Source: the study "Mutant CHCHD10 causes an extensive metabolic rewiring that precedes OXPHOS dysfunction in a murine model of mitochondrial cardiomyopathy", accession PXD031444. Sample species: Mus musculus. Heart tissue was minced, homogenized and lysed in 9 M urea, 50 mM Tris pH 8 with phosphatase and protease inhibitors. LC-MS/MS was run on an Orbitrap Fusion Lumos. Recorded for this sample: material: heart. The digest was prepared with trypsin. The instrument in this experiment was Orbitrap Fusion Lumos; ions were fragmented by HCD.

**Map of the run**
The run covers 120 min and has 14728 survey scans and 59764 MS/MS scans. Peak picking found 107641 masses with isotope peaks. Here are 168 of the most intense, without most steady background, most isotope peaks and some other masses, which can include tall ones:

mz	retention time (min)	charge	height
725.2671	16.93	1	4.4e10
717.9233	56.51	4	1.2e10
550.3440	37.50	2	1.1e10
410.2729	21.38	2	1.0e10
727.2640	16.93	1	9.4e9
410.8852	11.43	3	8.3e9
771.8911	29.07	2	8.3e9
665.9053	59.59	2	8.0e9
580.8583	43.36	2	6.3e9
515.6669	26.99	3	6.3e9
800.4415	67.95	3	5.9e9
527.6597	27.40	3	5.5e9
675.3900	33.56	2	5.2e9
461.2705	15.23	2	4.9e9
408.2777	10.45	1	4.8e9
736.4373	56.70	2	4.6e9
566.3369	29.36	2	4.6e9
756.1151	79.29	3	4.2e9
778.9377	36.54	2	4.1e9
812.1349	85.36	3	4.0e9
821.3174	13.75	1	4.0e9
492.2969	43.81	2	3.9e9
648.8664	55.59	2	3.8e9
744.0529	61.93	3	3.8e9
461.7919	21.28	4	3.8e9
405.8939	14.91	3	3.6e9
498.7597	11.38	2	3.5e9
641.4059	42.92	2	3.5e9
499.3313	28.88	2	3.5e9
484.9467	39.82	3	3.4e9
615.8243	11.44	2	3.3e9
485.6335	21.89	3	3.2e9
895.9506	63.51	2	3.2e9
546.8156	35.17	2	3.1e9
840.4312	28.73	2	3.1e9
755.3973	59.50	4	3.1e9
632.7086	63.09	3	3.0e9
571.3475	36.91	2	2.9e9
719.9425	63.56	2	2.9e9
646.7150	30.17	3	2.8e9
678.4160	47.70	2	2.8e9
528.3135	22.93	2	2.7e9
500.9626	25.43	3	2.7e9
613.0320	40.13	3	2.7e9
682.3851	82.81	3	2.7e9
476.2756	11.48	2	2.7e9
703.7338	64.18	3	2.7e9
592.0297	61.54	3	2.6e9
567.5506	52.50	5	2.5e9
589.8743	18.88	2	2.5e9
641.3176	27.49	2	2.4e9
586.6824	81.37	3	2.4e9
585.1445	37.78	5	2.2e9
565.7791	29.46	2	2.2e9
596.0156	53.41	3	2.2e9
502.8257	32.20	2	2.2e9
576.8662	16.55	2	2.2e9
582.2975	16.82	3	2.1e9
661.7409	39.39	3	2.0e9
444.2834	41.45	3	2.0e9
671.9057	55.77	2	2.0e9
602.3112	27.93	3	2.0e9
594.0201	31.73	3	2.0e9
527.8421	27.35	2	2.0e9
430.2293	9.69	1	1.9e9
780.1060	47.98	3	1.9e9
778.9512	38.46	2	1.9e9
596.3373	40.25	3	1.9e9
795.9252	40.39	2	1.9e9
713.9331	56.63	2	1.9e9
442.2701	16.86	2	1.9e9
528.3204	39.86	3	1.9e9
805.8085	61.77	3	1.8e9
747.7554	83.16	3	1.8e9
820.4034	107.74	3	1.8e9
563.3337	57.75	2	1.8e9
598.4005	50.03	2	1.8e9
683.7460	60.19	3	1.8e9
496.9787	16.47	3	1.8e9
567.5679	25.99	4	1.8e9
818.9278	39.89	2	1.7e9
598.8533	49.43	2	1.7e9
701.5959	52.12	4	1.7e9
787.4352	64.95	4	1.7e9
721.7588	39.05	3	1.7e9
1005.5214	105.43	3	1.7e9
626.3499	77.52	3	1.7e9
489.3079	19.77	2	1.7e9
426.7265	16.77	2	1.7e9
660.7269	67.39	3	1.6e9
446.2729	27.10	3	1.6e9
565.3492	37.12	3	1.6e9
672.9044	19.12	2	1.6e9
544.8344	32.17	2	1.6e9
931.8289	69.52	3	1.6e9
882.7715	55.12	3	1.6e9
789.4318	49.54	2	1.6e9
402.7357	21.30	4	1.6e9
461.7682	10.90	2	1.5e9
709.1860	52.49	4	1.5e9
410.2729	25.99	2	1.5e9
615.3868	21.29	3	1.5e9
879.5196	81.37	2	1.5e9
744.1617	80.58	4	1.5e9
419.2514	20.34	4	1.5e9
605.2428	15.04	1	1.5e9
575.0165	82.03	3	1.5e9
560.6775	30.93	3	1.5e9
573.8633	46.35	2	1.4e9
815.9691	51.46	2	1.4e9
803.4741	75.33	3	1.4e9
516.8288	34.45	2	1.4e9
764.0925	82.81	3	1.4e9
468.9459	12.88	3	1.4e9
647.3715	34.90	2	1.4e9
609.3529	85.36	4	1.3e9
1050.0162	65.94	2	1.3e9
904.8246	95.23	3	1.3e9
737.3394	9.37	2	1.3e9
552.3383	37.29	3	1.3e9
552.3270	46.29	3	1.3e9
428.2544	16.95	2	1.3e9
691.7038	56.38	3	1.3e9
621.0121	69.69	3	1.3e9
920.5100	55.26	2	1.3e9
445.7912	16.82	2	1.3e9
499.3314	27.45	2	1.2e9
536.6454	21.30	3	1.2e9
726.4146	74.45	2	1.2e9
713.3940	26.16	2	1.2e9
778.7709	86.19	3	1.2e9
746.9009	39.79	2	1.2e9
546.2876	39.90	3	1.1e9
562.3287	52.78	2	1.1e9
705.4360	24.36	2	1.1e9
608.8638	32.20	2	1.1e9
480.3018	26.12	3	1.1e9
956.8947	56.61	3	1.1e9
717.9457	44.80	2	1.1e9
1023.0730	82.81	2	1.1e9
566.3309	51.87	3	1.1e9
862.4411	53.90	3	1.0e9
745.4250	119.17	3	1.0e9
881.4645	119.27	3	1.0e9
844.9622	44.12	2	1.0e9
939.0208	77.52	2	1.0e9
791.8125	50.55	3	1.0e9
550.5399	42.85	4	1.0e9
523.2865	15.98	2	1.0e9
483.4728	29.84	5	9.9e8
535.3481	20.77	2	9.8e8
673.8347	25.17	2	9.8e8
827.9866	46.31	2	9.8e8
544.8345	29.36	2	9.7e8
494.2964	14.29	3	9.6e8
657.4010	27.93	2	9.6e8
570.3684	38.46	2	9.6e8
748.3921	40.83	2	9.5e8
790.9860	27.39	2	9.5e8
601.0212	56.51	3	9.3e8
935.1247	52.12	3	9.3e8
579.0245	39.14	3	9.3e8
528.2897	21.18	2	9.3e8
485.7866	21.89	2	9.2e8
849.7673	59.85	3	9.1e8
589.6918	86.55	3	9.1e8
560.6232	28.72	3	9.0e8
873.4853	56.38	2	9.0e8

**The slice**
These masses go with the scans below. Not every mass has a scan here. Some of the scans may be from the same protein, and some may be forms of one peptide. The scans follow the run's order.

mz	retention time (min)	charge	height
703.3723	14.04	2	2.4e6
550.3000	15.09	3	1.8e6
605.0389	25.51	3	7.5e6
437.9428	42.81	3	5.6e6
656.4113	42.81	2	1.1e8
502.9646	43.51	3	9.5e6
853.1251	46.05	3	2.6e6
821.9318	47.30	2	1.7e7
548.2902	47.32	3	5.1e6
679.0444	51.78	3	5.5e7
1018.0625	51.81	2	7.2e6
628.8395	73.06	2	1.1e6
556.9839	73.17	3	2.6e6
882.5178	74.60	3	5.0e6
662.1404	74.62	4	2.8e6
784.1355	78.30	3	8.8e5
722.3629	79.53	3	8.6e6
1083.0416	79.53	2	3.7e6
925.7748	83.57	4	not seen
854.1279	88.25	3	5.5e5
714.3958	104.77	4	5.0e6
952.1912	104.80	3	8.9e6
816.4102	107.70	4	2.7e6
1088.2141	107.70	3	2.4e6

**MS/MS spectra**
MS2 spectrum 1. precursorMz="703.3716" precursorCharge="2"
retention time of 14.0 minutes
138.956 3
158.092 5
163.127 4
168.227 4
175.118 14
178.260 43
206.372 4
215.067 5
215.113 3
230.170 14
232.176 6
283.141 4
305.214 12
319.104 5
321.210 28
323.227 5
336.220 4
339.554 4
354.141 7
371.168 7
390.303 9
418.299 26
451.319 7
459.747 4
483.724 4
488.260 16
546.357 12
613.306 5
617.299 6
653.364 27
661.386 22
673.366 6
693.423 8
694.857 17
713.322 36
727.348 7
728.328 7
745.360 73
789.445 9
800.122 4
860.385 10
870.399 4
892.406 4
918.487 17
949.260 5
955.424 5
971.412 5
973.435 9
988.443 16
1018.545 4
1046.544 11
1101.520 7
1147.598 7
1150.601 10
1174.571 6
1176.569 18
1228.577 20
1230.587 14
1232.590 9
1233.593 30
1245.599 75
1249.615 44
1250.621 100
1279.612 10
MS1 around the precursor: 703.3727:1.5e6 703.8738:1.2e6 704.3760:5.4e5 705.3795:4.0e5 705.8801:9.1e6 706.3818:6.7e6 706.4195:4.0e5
Top candidate: [TMTpro]-IQN[Deamidated]QEQQGR (prob. 99%)
Identified fragments: 175.118 [y1]; 488.260 [y4]; 617.299 [y5]; 745.360 [y6]; 860.385 [y7]; 988.443 [y8]; 418.299 [b1]; 546.357 [b2]; 661.386 [b3]; 789.445 [b4]; 918.487 [b5]; 1046.544 [b6]; 158.092 [y1-NH3]; 215.113 [y2-NH3]; 727.348 [y6-H2O]; 728.328 [y6-NH3]; 971.412 [y8-NH3]; 390.303 [a1]; 1018.545 [a6]; 694.857 [precursor-NH3 2+]; 305.214 [tag ion]

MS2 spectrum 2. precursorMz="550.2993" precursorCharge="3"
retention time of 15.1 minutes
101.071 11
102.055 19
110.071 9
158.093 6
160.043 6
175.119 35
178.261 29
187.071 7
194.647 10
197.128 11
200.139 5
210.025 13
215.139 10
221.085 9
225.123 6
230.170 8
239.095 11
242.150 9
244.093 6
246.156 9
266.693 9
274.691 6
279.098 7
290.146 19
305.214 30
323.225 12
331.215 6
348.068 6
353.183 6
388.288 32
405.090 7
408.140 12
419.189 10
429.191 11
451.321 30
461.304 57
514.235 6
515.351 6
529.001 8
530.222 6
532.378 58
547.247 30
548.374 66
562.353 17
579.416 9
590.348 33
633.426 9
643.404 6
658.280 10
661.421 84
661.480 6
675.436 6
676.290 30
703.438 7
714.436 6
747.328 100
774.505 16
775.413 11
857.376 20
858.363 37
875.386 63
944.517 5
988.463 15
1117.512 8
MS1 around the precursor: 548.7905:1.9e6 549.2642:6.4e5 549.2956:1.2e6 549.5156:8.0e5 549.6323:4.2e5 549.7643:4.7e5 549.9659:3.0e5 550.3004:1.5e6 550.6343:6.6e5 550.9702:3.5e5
Top candidate: VK[TMTpro]ELQAEQEDR (prob. 99%)
Identified fragments: 175.119 [y1]; 290.146 [y2]; 419.189 [y3]; 547.247 [y4]; 676.290 [y5]; 747.328 [y6]; 875.386 [y7]; 988.463 [y8]; 1117.512 [y9]; 775.413 [y10 2+]; 532.378 [b2]; 266.693 [b2 2+]; 661.421 [b3]; 331.215 [b3 2+]; 774.505 [b4]; 158.093 [y1-NH3]; 530.222 [y4-NH3]; 658.280 [y5-H2O]; 857.376 [y7-H2O]; 858.363 [y7-NH3]; 429.191 [y7-H2O 2+]; 515.351 [b2-NH3]; 643.404 [b3-H2O]; 633.426 [a3]; 242.150 [int LQ]; 562.353 [int K[TMTpro]E]; 675.436 [int K[TMTpro]EL]; 101.071 [imm. Q]; 102.055 [imm. E]; 305.214 [tag ion]

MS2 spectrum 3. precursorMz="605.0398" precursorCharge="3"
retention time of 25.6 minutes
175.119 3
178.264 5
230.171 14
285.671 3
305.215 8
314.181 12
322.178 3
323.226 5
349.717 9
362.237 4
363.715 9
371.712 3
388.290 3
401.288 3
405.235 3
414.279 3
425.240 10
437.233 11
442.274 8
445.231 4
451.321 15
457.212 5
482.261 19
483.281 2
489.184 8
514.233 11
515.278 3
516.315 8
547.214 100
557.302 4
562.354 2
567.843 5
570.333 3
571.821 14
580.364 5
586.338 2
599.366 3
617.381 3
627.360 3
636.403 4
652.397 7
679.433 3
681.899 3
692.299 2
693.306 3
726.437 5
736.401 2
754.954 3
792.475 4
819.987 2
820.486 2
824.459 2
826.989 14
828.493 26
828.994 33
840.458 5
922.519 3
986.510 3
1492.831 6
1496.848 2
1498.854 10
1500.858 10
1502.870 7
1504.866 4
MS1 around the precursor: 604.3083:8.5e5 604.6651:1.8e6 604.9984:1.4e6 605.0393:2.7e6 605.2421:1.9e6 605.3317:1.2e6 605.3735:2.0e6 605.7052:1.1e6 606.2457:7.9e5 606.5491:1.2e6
Top candidate: [TMTpro]-GPK[TMTpro]NEVEK[TMTpro] (prob. 90%)
Identified fragments: 451.321 [y1]; 580.364 [y2]; 679.433 [y3]; 922.519 [y5]; 726.437 [y7 2+]; 362.237 [b1]; 567.843 [b5 2+]; 617.381 [b6 2+]; 681.899 [b7 2+]; 562.354 [y2-H2O]; 599.366 [precursor-NH3 3+]; 305.215 [tag ion]

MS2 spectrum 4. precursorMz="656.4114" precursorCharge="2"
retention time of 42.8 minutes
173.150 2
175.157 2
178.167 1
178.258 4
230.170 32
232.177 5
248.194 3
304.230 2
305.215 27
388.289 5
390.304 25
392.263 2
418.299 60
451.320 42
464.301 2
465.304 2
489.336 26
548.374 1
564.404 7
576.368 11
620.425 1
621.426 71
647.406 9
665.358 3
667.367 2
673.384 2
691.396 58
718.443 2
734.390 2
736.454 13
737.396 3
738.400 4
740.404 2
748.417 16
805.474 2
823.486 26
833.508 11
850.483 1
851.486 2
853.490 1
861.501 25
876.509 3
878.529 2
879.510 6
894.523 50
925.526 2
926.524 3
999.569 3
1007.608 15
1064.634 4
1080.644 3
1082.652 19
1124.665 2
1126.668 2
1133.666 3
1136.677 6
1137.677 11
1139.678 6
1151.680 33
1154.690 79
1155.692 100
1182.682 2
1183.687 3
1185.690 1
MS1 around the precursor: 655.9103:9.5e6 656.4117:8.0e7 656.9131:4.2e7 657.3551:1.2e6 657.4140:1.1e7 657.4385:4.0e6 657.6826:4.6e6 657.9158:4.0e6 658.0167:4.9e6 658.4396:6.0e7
Top candidate: [TMTpro]-IASDGLK[TMTpro] (prob. 99%)
Identified fragments: 451.320 [y1]; 564.404 [y2]; 621.426 [y3]; 736.454 [y4]; 823.486 [y5]; 894.523 [y6]; 418.299 [b1]; 489.336 [b2]; 576.368 [b3]; 691.396 [b4]; 748.417 [b5]; 861.501 [b6]; 718.443 [y4-H2O]; 805.474 [y5-H2O]; 876.509 [y6-H2O]; 673.384 [b4-H2O]; 390.304 [a1]; 548.374 [a3]; 833.508 [a6]; 647.406 [precursor-H2O 2+]; 305.215 [tag ion]

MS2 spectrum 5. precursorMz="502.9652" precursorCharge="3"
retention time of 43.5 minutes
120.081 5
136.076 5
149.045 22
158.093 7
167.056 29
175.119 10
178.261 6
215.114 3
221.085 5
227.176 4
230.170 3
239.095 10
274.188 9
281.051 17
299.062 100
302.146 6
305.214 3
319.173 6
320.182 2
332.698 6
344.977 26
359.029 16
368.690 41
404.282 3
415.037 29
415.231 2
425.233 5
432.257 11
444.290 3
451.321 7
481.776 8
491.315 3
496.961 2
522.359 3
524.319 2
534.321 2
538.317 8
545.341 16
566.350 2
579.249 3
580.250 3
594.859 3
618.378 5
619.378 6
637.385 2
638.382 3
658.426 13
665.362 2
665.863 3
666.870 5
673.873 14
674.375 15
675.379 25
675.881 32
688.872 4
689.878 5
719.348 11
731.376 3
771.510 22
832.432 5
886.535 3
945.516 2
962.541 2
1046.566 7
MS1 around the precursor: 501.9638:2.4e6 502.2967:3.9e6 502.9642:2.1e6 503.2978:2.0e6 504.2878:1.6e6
Top candidate: [TMTpro]-RC[Carbamidomethyl]DIIIISGR (prob. 99%)
Identified fragments: 175.119 [y1]; 319.173 [y3]; 432.257 [y4]; 545.341 [y5]; 658.426 [y6]; 771.510 [y7]; 886.535 [y8]; 1046.566 [y9]; 368.690 [b3 2+]; 425.233 [b4 2+]; 962.541 [b5]; 481.776 [b5 2+]; 538.317 [b6 2+]; 594.859 [b7 2+]; 158.093 [y1-NH3]; 215.114 [y2-NH3]; 302.146 [y3-NH3]; 415.231 [y4-NH3]; 719.348 [b3-NH3]; 832.432 [b4-NH3]; 945.516 [b5-NH3]; 496.961 [precursor-H2O 3+]; 305.214 [tag ion]

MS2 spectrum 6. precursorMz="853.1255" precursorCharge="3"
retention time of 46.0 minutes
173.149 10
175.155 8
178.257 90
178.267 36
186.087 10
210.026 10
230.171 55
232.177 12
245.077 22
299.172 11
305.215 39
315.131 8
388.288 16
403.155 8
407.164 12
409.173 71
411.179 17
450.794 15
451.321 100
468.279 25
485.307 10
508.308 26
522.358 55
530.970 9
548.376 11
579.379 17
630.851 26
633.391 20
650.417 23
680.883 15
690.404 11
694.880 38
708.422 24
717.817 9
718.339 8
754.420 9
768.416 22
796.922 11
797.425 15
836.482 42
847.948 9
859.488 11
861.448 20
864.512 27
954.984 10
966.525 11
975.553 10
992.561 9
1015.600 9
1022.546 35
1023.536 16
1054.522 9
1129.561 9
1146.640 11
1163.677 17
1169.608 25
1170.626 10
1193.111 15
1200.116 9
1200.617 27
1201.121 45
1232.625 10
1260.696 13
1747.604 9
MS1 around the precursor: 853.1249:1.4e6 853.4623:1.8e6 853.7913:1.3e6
Top candidate: [TMTpro]-YK[TMTpro]DMNQFGEGEQAK[TMTpro] (prob. 99%)
Identified fragments: 451.321 [y1]; 522.358 [y2]; 650.417 [y3]; 836.482 [y5]; 1022.546 [y7]; 1169.608 [y8]; 468.279 [b1]; 450.794 [b2 2+]; 1015.600 [b3]; 508.308 [b3 2+]; 1146.640 [b4]; 1260.696 [b5]; 630.851 [b5 2+]; 694.880 [b6 2+]; 768.416 [b7 2+]; 796.922 [b8 2+]; 861.448 [b9 2+]; 633.391 [y3-NH3]; 315.131 [int GEQ]; 305.215 [tag ion]; 797.425 [b8 2+ M+1]

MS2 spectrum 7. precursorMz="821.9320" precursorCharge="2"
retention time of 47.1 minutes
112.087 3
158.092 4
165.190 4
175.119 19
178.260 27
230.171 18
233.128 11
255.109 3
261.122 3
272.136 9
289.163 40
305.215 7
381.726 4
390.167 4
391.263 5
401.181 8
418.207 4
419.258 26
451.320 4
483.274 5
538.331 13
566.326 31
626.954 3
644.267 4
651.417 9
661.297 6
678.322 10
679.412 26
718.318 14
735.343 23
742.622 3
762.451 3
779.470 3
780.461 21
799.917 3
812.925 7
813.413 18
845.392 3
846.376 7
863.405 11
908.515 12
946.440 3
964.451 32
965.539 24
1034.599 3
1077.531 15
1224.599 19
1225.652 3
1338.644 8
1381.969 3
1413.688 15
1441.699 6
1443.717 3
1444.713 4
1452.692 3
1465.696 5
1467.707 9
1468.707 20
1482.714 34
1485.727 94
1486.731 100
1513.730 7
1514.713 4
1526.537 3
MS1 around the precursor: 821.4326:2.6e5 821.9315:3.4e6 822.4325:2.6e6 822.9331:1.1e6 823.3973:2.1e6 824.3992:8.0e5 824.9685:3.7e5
Top candidate: [TMTpro]-NFITQGPYENR (prob. 99%)
Identified fragments: 175.119 [y1]; 289.163 [y2]; 418.207 [y3]; 678.322 [y5]; 735.343 [y6]; 863.405 [y7]; 964.451 [y8]; 1077.531 [y9]; 1224.599 [y10]; 419.258 [b1]; 566.326 [b2]; 679.412 [b3]; 780.461 [b4]; 908.515 [b5]; 965.539 [b6]; 1225.652 [b8]; 158.092 [y1-NH3]; 272.136 [y2-NH3]; 401.181 [y3-NH3]; 661.297 [y5-NH3]; 718.318 [y6-NH3]; 845.392 [y7-H2O]; 846.376 [y7-NH3]; 946.440 [y8-H2O]; 762.451 [b4-H2O]; 391.263 [a1]; 538.331 [a2]; 651.417 [a3]; 812.925 [precursor-H2O 2+]; 813.413 [precursor-NH3 2+]; 233.128 [int PY-CO]; 261.122 [int PY]; 390.167 [int PYE]; 112.087 [imm. R-NH3]; 305.215 [tag ion]

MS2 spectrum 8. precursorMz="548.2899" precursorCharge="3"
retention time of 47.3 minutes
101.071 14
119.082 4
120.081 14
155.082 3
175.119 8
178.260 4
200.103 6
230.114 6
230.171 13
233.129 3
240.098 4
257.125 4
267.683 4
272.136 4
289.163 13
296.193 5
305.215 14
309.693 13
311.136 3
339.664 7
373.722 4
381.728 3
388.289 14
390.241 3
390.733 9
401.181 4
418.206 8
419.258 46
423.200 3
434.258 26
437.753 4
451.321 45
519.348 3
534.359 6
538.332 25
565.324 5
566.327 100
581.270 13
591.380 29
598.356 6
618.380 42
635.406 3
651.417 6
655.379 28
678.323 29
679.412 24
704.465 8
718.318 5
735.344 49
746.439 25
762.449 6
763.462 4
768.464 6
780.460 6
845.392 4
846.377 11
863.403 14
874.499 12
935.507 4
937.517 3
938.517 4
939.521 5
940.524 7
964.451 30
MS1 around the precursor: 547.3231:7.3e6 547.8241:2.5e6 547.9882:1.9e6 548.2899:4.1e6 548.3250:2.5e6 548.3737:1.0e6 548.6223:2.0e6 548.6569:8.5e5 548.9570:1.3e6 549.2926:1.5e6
The same neutral mass as scan 7, in a different charge state and at about the same time. Recurring here: scan 7's b4, y1, y2, y3, y5, y6, y7 and y8.
Top candidate: [TMTpro]-NFITQGPYENR (prob. 99%)
Identified fragments: 175.119 [y1]; 289.163 [y2]; 418.206 [y3]; 581.270 [y4]; 678.323 [y5]; 339.664 [y5 2+]; 735.344 [y6]; 863.403 [y7]; 964.451 [y8]; 419.258 [b1]; 566.327 [b2]; 679.412 [b3]; 780.460 [b4]; 272.136 [y2-NH3]; 401.181 [y3-NH3]; 718.318 [y6-NH3]; 845.392 [y7-H2O]; 846.377 [y7-NH3]; 423.200 [y7-H2O 2+]; 762.449 [b4-H2O]; 538.332 [a2]; 651.417 [a3]; 155.082 [int GP]; 230.114 [int TQ]; 101.071 [imm. Q]; 120.081 [imm. F]; 305.215 [tag ion]
Probably co-isolated: [TMTpro]-EIAQQLGM[Oxidation]K[TMTpro] [z=3] - 451.321 [y1]; 598.356 [y2]; 618.380 [b3]; 655.379 [y3]; 746.439 [b4]; 768.464 [y4]; 874.499 [b5]

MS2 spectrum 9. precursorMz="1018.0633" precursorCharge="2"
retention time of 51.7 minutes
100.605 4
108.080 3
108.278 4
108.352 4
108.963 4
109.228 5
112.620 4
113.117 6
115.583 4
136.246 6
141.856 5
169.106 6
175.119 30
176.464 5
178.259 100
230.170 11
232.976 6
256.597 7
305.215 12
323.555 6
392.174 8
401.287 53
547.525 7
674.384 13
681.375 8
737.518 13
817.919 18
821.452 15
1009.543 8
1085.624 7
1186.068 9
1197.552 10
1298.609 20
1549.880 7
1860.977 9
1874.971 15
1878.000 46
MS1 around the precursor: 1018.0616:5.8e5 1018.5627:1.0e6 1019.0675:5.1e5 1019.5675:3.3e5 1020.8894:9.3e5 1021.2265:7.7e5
Top candidate: [TMTpro]-K[TMTpro]TSC[Carbamidomethyl]EFTGDILR (prob. 99%)
Identified fragments: 175.119 [y1]; 401.287 [y3]; 674.384 [y6]; 821.452 [y7]; 1197.552 [y10]; 1298.609 [y11]; 737.518 [b1]; 1085.624 [b4]; 681.375 [b6 2+]; 817.919 [b9 2+]; 1860.977 [b11]; 1009.543 [precursor-NH3 2+]; 305.215 [tag ion]

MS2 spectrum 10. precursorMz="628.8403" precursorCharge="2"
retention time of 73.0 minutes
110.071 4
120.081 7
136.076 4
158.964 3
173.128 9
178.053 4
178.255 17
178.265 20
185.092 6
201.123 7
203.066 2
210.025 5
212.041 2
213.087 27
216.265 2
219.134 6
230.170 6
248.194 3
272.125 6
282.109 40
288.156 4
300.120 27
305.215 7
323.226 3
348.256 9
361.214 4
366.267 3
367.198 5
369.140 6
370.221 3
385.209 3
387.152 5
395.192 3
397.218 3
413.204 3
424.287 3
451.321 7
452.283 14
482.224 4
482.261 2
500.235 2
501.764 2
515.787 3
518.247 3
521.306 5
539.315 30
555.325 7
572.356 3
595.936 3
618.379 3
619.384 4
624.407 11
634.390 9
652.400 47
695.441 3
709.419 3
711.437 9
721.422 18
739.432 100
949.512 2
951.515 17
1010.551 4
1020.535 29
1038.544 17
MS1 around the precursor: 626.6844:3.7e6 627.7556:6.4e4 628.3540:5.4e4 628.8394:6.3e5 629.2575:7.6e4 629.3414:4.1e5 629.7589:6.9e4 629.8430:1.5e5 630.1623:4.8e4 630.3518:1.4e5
Top candidate: [TMTpro]-FSISPDSLS (prob. 99%)
Identified fragments: 219.134 [y2]; 518.247 [y5]; 452.283 [b1]; 539.315 [b2]; 652.400 [b3]; 739.432 [b4]; 951.515 [b6]; 1038.544 [b7]; 201.123 [y2-H2O]; 288.156 [y3-H2O]; 500.235 [y5-H2O]; 521.306 [b2-H2O]; 634.390 [b3-H2O]; 721.422 [b4-H2O]; 1020.535 [b7-H2O]; 424.287 [a1]; 624.407 [a3]; 711.437 [a4]; 1010.551 [a7]; 185.092 [int SP]; 203.066 [int DS]; 213.087 [int PD]; 282.109 [int SPD-H2O]; 300.120 [int SPD]; 385.209 [int SISP]; 387.152 [int SPDS]; 413.204 [int ISPD]; 120.081 [imm. F]; 305.215 [tag ion]

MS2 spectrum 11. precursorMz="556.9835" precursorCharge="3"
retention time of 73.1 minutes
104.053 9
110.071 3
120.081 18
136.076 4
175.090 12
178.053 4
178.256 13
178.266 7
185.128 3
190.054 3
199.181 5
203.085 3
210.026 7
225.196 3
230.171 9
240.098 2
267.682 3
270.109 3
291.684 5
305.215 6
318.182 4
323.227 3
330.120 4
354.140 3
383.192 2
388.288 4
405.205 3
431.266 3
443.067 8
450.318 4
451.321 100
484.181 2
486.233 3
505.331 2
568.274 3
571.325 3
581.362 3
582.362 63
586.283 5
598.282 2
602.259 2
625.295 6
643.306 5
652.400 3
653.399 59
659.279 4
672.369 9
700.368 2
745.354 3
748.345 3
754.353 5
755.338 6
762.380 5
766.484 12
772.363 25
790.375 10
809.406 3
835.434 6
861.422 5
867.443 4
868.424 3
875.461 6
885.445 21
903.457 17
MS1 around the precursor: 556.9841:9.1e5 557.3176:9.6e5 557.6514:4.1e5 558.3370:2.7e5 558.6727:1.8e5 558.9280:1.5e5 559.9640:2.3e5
Top candidate: IGTEGQGFLIAMK[TMTpro] (prob. 99%)
Identified fragments: 451.321 [y1]; 582.362 [y2]; 291.684 [y2 2+]; 653.399 [y3]; 766.484 [y4]; 586.283 [b6]; 643.306 [b7]; 790.375 [b8]; 903.457 [b9]; 383.192 [b4-H2O]; 568.274 [b6-H2O]; 625.295 [b7-H2O]; 772.363 [b8-H2O]; 885.445 [b9-H2O]; 762.380 [a8]; 875.461 [a9]; 175.090 [int AM-CO]; 185.128 [int IA]; 203.085 [int AM]; 318.182 [int GFL]; 431.266 [int GFLI]; 104.053 [imm. M]; 120.081 [imm. F]; 305.215 [tag ion]

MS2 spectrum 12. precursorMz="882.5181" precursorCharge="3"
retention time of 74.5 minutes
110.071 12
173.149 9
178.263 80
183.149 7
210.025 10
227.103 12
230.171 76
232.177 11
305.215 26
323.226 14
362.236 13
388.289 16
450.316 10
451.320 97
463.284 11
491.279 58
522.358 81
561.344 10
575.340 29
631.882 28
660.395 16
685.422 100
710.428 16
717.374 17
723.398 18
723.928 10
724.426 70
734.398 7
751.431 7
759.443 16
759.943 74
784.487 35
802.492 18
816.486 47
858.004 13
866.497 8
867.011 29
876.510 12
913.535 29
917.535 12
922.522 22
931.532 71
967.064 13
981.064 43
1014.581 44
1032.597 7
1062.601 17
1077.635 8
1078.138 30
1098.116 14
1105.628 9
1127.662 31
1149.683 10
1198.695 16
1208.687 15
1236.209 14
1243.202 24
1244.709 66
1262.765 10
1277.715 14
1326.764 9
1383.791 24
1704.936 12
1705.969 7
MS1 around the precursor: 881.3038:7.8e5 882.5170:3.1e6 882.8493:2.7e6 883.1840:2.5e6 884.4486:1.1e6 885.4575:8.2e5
Top candidate: [TMTpro]-GEPEK[TMTpro]LGQALTEVYAK[TMTpro] (prob. 99%)
Identified fragments: 451.320 [y1]; 522.358 [y2]; 685.422 [y3]; 784.487 [y4]; 913.535 [y5]; 1014.581 [y6]; 1127.662 [y7]; 1198.695 [y8]; 1326.764 [y9]; 1383.791 [y10]; 1078.138 [y14 2+]; 362.236 [b1]; 491.279 [b2]; 717.374 [b4]; 1149.683 [b5]; 575.340 [b5 2+]; 1262.765 [b6]; 631.882 [b6 2+]; 660.395 [b7 2+]; 724.426 [b8 2+]; 759.943 [b9 2+]; 816.486 [b10 2+]; 867.011 [b11 2+]; 931.532 [b12 2+]; 981.064 [b13 2+]; 1062.601 [b14 2+]; 1098.116 [b15 2+]; 751.431 [b9-NH3 2+]; 858.004 [b11-H2O 2+]; 922.522 [b12-H2O 2+]; 463.284 [a2]; 876.510 [precursor-H2O 3+]; 227.103 [int EP]; 305.215 [tag ion]

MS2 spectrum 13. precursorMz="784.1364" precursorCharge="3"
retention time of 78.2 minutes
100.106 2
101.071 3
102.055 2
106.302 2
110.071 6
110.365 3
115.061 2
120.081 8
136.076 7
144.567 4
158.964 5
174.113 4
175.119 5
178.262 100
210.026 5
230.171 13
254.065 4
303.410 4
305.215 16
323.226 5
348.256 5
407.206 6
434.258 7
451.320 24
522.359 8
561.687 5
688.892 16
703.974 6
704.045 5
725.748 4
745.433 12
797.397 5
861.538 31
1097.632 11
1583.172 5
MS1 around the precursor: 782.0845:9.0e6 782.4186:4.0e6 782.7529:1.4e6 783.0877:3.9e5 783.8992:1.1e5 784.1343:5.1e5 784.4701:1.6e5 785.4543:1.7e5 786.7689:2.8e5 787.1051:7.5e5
Top candidate: [TMTpro]-EAEYFK[TMTpro]LPELAK[TMTpro] (prob. 99%)
Identified fragments: 451.320 [y1]; 522.359 [y2]; 861.538 [y5]; 434.258 [b1]; 797.397 [b4]; 688.892 [b6 2+]; 745.433 [b7 2+]; 102.055 [imm. E]; 120.081 [imm. F]; 136.076 [imm. Y]; 305.215 [tag ion]

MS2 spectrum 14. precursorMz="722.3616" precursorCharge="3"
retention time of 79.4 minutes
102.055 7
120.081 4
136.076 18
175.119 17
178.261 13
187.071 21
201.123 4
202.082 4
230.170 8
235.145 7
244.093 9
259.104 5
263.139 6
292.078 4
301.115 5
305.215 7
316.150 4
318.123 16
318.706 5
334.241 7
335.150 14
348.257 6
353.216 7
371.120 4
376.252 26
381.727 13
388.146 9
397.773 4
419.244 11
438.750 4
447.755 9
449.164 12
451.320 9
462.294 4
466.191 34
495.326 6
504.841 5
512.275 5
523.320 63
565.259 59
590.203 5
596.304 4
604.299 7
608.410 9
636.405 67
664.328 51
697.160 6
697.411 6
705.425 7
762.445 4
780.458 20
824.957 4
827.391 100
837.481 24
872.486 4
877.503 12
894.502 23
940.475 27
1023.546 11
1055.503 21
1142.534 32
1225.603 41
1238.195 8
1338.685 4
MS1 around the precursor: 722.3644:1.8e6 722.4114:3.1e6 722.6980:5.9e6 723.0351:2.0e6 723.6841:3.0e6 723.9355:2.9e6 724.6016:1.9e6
Top candidate: [TMTpro]-AFISGGGESDIYVVMC[Carbamidomethyl]R (prob. 99%)
Identified fragments: 175.119 [y1]; 335.150 [y2]; 466.191 [y3]; 565.259 [y4]; 664.328 [y5]; 827.391 [y6]; 940.475 [y7]; 1055.503 [y8]; 1142.534 [y9]; 376.252 [b1]; 523.320 [b2]; 636.405 [b3]; 780.458 [b5]; 837.481 [b6]; 894.502 [b7]; 1023.546 [b8]; 1225.603 [b10]; 1338.685 [b11]; 318.123 [y2-NH3]; 449.164 [y3-NH3]; 705.425 [b4-H2O]; 762.445 [b5-H2O]; 348.257 [a1]; 495.326 [a2]; 608.410 [a3]; 187.071 [int GE]; 201.123 [int IS]; 202.082 [int SGG]; 235.145 [int YV-CO]; 244.093 [int GGE]; 259.104 [int SGGG]; 263.139 [int YV]; 292.078 [int MC[Carbamidomethyl]]; 301.115 [int GGGE]; 316.150 [int SDI]; 102.055 [imm. E]; 120.081 [imm. F]; 136.076 [imm. Y]; 305.215 [tag ion]

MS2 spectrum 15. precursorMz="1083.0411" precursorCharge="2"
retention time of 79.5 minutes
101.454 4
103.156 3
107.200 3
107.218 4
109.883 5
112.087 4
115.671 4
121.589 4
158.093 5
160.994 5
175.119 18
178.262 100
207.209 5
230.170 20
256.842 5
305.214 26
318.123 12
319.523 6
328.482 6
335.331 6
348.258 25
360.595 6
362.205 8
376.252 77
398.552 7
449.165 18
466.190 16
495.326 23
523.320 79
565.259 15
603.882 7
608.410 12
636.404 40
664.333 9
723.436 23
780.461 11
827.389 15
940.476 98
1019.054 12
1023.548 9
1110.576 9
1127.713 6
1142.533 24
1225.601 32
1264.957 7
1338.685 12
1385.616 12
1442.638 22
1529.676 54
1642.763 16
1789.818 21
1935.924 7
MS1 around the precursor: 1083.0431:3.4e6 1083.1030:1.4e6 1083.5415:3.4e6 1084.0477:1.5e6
The same neutral mass as scan 14, at another charge and at about the same time. Shared peaks include that scan's b11, y1, y3, y4, y5, y6, y7 and y9.
Top candidate: [TMTpro]-AFISGGGESDIYVVMC[Carbamidomethyl]R (prob. 99%)
Identified fragments: 175.119 [y1]; 466.190 [y3]; 565.259 [y4]; 664.333 [y5]; 827.389 [y6]; 940.476 [y7]; 1142.533 [y9]; 1385.616 [y12]; 1442.638 [y13]; 1529.676 [y14]; 1642.763 [y15]; 1789.818 [y16]; 376.252 [b1]; 523.320 [b2]; 636.404 [b3]; 723.436 [b4]; 780.461 [b5]; 1023.548 [b8]; 1110.576 [b9]; 1225.601 [b10]; 1338.685 [b11]; 158.093 [y1-NH3]; 318.123 [y2-NH3]; 449.165 [y3-NH3]; 348.258 [a1]; 495.326 [a2]; 608.410 [a3]; 362.205 [int YVV]; 112.087 [imm. R-NH3]; 305.214 [tag ion]

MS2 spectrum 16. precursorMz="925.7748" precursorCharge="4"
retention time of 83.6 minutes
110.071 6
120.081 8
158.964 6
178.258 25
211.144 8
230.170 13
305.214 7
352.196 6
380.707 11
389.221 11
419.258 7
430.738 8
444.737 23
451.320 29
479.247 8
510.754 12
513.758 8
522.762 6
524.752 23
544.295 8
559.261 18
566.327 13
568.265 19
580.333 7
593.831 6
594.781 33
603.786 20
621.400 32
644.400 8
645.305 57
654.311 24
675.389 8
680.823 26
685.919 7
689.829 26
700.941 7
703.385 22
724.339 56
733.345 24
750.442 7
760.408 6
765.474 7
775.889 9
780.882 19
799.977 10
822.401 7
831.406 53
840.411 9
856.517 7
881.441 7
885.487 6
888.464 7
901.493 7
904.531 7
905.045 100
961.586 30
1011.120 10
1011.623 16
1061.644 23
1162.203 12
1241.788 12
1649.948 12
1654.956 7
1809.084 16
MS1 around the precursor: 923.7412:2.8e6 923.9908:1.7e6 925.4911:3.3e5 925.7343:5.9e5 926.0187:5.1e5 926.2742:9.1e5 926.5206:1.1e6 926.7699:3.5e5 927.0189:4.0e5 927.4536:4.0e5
Top candidate: [TMTpro]-NFHGQC[Carbamidomethyl]SATASLTVLPLVEEPPREVVLK[TMTpro] (prob. 90%)
Identified fragments: 451.320 [y1]; 1241.788 [y8]; 621.400 [y8 2+]; 685.919 [y9 2+]; 750.442 [y10 2+]; 799.977 [y11 2+]; 856.517 [y12 2+]; 1809.084 [y13]; 905.045 [y13 2+]; 961.586 [y14 2+]; 1011.120 [y15 2+]; 1061.644 [y16 2+]; 419.258 [b1]; 566.327 [b2]; 703.385 [b3]; 352.196 [b3 2+]; 760.408 [b4]; 380.707 [b4 2+]; 888.464 [b5]; 444.737 [b5 2+]; 524.752 [b6 2+]; 568.265 [b7 2+]; 603.786 [b8 2+]; 654.311 [b9 2+]; 689.829 [b10 2+]; 733.345 [b11 2+]; 840.411 [b13 2+]; 559.261 [b7-H2O 2+]; 594.781 [b8-H2O 2+]; 645.305 [b9-H2O 2+]; 680.823 [b10-H2O 2+]; 724.339 [b11-H2O 2+]; 780.882 [b12-H2O 2+]; 831.406 [b13-H2O 2+]; 675.389 [a3]; 211.144 [int LP]; 110.071 [imm. H]; 120.081 [imm. F]; 305.214 [tag ion]; 1011.623 [y15 2+ M+1]

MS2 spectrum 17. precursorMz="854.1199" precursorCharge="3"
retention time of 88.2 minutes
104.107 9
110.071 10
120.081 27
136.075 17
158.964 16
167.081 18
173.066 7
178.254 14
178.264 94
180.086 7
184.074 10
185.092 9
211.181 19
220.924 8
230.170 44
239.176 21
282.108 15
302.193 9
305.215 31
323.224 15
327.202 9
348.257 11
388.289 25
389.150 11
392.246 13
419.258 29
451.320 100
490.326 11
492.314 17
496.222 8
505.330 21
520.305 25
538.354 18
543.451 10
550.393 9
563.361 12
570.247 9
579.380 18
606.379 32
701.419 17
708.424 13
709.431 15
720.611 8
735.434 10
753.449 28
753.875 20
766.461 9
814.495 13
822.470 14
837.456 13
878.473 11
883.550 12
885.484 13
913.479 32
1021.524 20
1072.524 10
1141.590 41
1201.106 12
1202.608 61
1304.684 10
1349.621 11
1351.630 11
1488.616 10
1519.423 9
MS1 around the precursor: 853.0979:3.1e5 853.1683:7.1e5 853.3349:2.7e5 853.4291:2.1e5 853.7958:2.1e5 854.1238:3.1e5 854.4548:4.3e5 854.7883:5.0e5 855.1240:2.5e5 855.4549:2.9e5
Top candidate: [TMTpro]-SITFC[Carbamidomethyl]IDPSLGLN[Deamidated]EEQK[TMTpro] (prob. 85%); else other (prob. 15%)
Identified fragments: 451.320 [y1]; 579.380 [y2]; 708.424 [y3]; 392.246 [b1]; 505.330 [b2]; 606.379 [b3]; 753.449 [b4]; 913.479 [b5]; 1141.590 [b7]; 735.434 [b4-H2O]; 885.484 [a5]; 389.150 [int C[Carbamidomethyl]ID]; 120.081 [imm. F]; 305.215 [tag ion]

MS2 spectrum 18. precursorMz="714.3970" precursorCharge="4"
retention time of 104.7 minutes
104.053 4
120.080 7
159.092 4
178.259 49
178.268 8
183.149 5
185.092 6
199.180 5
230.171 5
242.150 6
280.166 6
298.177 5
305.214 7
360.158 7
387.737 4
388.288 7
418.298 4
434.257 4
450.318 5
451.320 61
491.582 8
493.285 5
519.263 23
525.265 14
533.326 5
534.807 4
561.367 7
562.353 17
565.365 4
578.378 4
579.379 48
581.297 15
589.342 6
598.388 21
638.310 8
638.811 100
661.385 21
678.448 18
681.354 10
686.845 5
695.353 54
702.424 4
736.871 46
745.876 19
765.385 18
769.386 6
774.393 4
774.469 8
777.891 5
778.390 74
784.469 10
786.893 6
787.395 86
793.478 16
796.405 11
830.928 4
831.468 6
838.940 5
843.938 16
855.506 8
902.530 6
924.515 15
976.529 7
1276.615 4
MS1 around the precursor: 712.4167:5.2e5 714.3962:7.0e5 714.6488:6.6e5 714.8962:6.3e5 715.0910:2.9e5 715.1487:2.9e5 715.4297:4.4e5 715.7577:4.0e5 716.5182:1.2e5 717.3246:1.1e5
Top candidate: [TMTpro]-FHIENTDDLTTLIIMDVQK[TMTpro] (prob. 99%)
Identified fragments: 451.320 [y1]; 579.379 [y2]; 678.448 [y3]; 793.478 [y4]; 924.515 [y5]; 589.342 [b2]; 702.424 [b3]; 831.468 [b4]; 581.297 [b7 2+]; 1276.615 [b8]; 638.811 [b8 2+]; 695.353 [b9 2+]; 745.876 [b10 2+]; 796.405 [b11 2+]; 561.367 [y2-H2O]; 562.353 [y2-NH3]; 686.845 [b9-NH3 2+]; 736.871 [b10-H2O 2+]; 787.395 [b11-H2O 2+]; 843.938 [b12-H2O 2+]; 360.158 [int IMD]; 104.053 [imm. M]; 120.080 [imm. F]; 305.214 [tag ion]

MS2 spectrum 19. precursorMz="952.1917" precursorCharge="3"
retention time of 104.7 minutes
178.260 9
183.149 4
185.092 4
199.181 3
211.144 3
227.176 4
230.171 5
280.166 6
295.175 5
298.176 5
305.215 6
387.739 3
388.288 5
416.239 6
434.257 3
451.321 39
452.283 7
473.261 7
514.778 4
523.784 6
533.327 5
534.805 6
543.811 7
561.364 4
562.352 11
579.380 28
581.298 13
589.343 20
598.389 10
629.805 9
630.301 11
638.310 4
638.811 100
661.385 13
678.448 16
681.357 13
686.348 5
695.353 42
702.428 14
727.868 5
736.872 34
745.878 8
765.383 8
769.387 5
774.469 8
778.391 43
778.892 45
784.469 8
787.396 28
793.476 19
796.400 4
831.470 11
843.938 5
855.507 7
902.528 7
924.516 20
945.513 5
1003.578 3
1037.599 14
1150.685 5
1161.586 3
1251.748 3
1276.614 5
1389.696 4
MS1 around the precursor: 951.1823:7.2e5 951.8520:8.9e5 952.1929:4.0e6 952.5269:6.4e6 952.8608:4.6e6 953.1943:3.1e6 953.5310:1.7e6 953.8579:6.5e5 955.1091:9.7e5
Same neutral mass as scan 18, in a different charge state and at about the same time. The peaks in common include scan 18's b9 2+, b10 2+, b11 2+, y1, y2, y3, y4 and y5.
Top candidate: [TMTpro]-FHIENTDDLTTLIIMDVQK[TMTpro] (prob. 99%)
Identified fragments: 451.321 [y1]; 579.380 [y2]; 678.448 [y3]; 793.476 [y4]; 924.516 [y5]; 1037.599 [y6]; 1150.685 [y7]; 452.283 [b1]; 589.343 [b2]; 295.175 [b2 2+]; 702.428 [b3]; 831.470 [b4]; 416.239 [b4 2+]; 945.513 [b5]; 473.261 [b5 2+]; 523.784 [b6 2+]; 1161.586 [b7]; 581.298 [b7 2+]; 1276.614 [b8]; 638.811 [b8 2+]; 1389.696 [b9]; 695.353 [b9 2+]; 745.878 [b10 2+]; 796.400 [b11 2+]; 562.352 [y2-NH3]; 514.778 [b6-H2O 2+]; 629.805 [b8-H2O 2+]; 630.301 [b8-NH3 2+]; 686.348 [b9-H2O 2+]; 736.872 [b10-H2O 2+]; 787.396 [b11-H2O 2+]; 843.938 [b12-H2O 2+]; 199.181 [int LI-CO]; 227.176 [int LI]; 305.215 [tag ion]

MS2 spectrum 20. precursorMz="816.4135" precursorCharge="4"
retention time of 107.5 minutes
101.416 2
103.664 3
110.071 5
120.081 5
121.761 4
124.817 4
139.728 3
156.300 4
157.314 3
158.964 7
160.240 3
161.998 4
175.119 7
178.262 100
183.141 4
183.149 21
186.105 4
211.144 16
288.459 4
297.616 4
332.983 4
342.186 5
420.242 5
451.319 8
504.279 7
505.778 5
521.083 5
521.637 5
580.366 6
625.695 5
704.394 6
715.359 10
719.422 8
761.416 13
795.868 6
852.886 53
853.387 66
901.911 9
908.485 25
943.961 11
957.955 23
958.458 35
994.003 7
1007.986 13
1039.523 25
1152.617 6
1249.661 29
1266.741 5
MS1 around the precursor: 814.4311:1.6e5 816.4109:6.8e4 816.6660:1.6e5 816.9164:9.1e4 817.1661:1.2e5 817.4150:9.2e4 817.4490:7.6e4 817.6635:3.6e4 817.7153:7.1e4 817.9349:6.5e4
Top candidate: [TMTpro]-DISVLQC[Carbamidomethyl]HGDC[Carbamidomethyl]DPLVPLMFGSLTVER (prob. 99%)
Identified fragments: 175.119 [y1]; 504.279 [y4]; 704.394 [y6]; 761.416 [y7]; 908.485 [y8]; 1039.523 [y9]; 1152.617 [y10]; 1249.661 [y11]; 420.242 [b1]; 719.422 [b4]; 715.359 [b10 2+]; 852.886 [b12 2+]; 957.955 [b14 2+]; 342.186 [int PLM]; 110.071 [imm. H]; 120.081 [imm. F]; 853.387 [b12 2+ M+1]; 958.458 [b14 2+ M+1]

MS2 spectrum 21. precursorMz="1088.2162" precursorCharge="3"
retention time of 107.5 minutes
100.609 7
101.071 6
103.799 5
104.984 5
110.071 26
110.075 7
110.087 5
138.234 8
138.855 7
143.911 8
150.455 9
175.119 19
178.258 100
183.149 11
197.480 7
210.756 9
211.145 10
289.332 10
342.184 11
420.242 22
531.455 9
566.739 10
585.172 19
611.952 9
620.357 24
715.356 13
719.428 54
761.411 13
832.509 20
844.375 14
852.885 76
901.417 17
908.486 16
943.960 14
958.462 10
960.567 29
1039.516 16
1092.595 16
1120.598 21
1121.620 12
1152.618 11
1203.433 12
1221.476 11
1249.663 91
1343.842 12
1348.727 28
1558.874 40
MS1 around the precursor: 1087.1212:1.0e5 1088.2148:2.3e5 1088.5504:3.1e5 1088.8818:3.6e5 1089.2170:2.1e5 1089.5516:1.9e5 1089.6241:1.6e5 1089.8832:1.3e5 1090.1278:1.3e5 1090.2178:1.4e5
Same neutral mass as scan 20, in a different charge state and at about the same time. Shared peaks include that scan's b10 2+, b12 2+, y1, y7, y8, y9, y10 and y11.
Top candidate: [TMTpro]-DISVLQC[Carbamidomethyl]HGDC[Carbamidomethyl]DPLVPLMFGSLTVER (prob. 99%)
Identified fragments: 175.119 [y1]; 761.411 [y7]; 908.486 [y8]; 1039.516 [y9]; 1152.618 [y10]; 1249.663 [y11]; 1348.727 [y12]; 1558.874 [y14]; 420.242 [b1]; 620.357 [b3]; 719.428 [b4]; 832.509 [b5]; 960.567 [b6]; 1120.598 [b7]; 715.356 [b10 2+]; 852.885 [b12 2+]; 901.417 [b13 2+]; 844.375 [b12-NH3 2+]; 183.149 [int PL-CO]; 211.145 [int PL]; 342.184 [int PLM]; 101.071 [imm. Q]; 110.071 [imm. H]

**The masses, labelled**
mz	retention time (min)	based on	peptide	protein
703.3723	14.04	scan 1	[TMTpro]-IQN[Deamidated]QEQQGR	Ttn
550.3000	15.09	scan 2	VK[TMTpro]ELQAEQEDR	Hdlbp
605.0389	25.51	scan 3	[TMTpro]-GPK[TMTpro]NEVEK[TMTpro]	Hdlbp
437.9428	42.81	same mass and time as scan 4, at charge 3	[TMTpro]-IASDGLK[TMTpro]	Rps3a
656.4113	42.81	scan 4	[TMTpro]-IASDGLK[TMTpro]	Rps3a
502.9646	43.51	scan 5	[TMTpro]-RC[Carbamidomethyl]DIIIISGR	Hdlbp
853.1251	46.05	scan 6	[TMTpro]-YK[TMTpro]DMNQFGEGEQAK[TMTpro]	Hdlbp
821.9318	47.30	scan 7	[TMTpro]-NFITQGPYENR	Atp6v1b2 (or a close relative)
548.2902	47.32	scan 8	[TMTpro]-NFITQGPYENR	Atp6v1b2 (or a close relative)
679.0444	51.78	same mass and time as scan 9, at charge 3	[TMTpro]-K[TMTpro]TSC[Carbamidomethyl]EFTGDILR	Atp6v1b2
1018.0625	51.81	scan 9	[TMTpro]-K[TMTpro]TSC[Carbamidomethyl]EFTGDILR	Atp6v1b2
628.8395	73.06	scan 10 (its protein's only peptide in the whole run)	[TMTpro]-FSISPDSLS	Kcnj11 (rests on one peptide)
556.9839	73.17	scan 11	IGTEGQGFLIAMK[TMTpro]	Acad8
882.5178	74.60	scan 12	[TMTpro]-GEPEK[TMTpro]LGQALTEVYAK[TMTpro]	Hdlbp
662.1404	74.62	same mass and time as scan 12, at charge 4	[TMTpro]-GEPEK[TMTpro]LGQALTEVYAK[TMTpro]	Hdlbp
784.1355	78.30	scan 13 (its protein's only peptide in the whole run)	[TMTpro]-EAEYFK[TMTpro]LPELAK[TMTpro]	Kctd12b (rests on one peptide)
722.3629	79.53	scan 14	[TMTpro]-AFISGGGESDIYVVMC[Carbamidomethyl]R	Acad8
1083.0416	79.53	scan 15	[TMTpro]-AFISGGGESDIYVVMC[Carbamidomethyl]R	Acad8
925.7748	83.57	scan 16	[TMTpro]-NFHGQC[Carbamidomethyl]SATASLTVLPLVEEPPREVVLK[TMTpro]	Ttn
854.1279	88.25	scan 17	[TMTpro]-SITFC[Carbamidomethyl]IDPSLGLN[Deamidated]EEQK[TMTpro]	Acad8
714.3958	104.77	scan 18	[TMTpro]-FHIENTDDLTTLIIMDVQK[TMTpro]	Ttn
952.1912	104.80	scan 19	[TMTpro]-FHIENTDDLTTLIIMDVQK[TMTpro]	Ttn
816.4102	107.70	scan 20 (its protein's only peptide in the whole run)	[TMTpro]-DISVLQC[Carbamidomethyl]HGDC[Carbamidomethyl]DPLVPLMFGSLTVER	Lypla1 (rests on one peptide)
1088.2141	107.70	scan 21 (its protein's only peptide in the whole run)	[TMTpro]-DISVLQC[Carbamidomethyl]HGDC[Carbamidomethyl]DPLVPLMFGSLTVER	Lypla1 (rests on one peptide)

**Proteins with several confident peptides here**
- Scans 1, 16, 18 and 19: 3 peptides of Titin (Ttn, A2ASS6). These scans cover residues 34999-35026 and 35158-35185 of its 35213 residues.
- Scans 2, 3, 5, 6 and 12: 5 peptides of Vigilin (Hdlbp, Q8VDJ3). These scans cover residues 89-102, 345-360, 558-565, 947-956 and 1038-1048 of its 1268 residues.
- Scans 7, 8 and 9: 2 peptides of V-type proton ATPase subunit B, brain isoform (Atp6v1b2, P62814). These scans cover residues 109-120 and 461-471 of its 511 residues. 1 of the peptides could also come from a close relative.
- Scans 11, 14, 15 and 17: 3 peptides of Isobutyryl-CoA dehydrogenase, mitochondrial (Acad8, Q9D7B6). These scans cover residues 28-44, 188-204 and 257-269 of its 413 residues.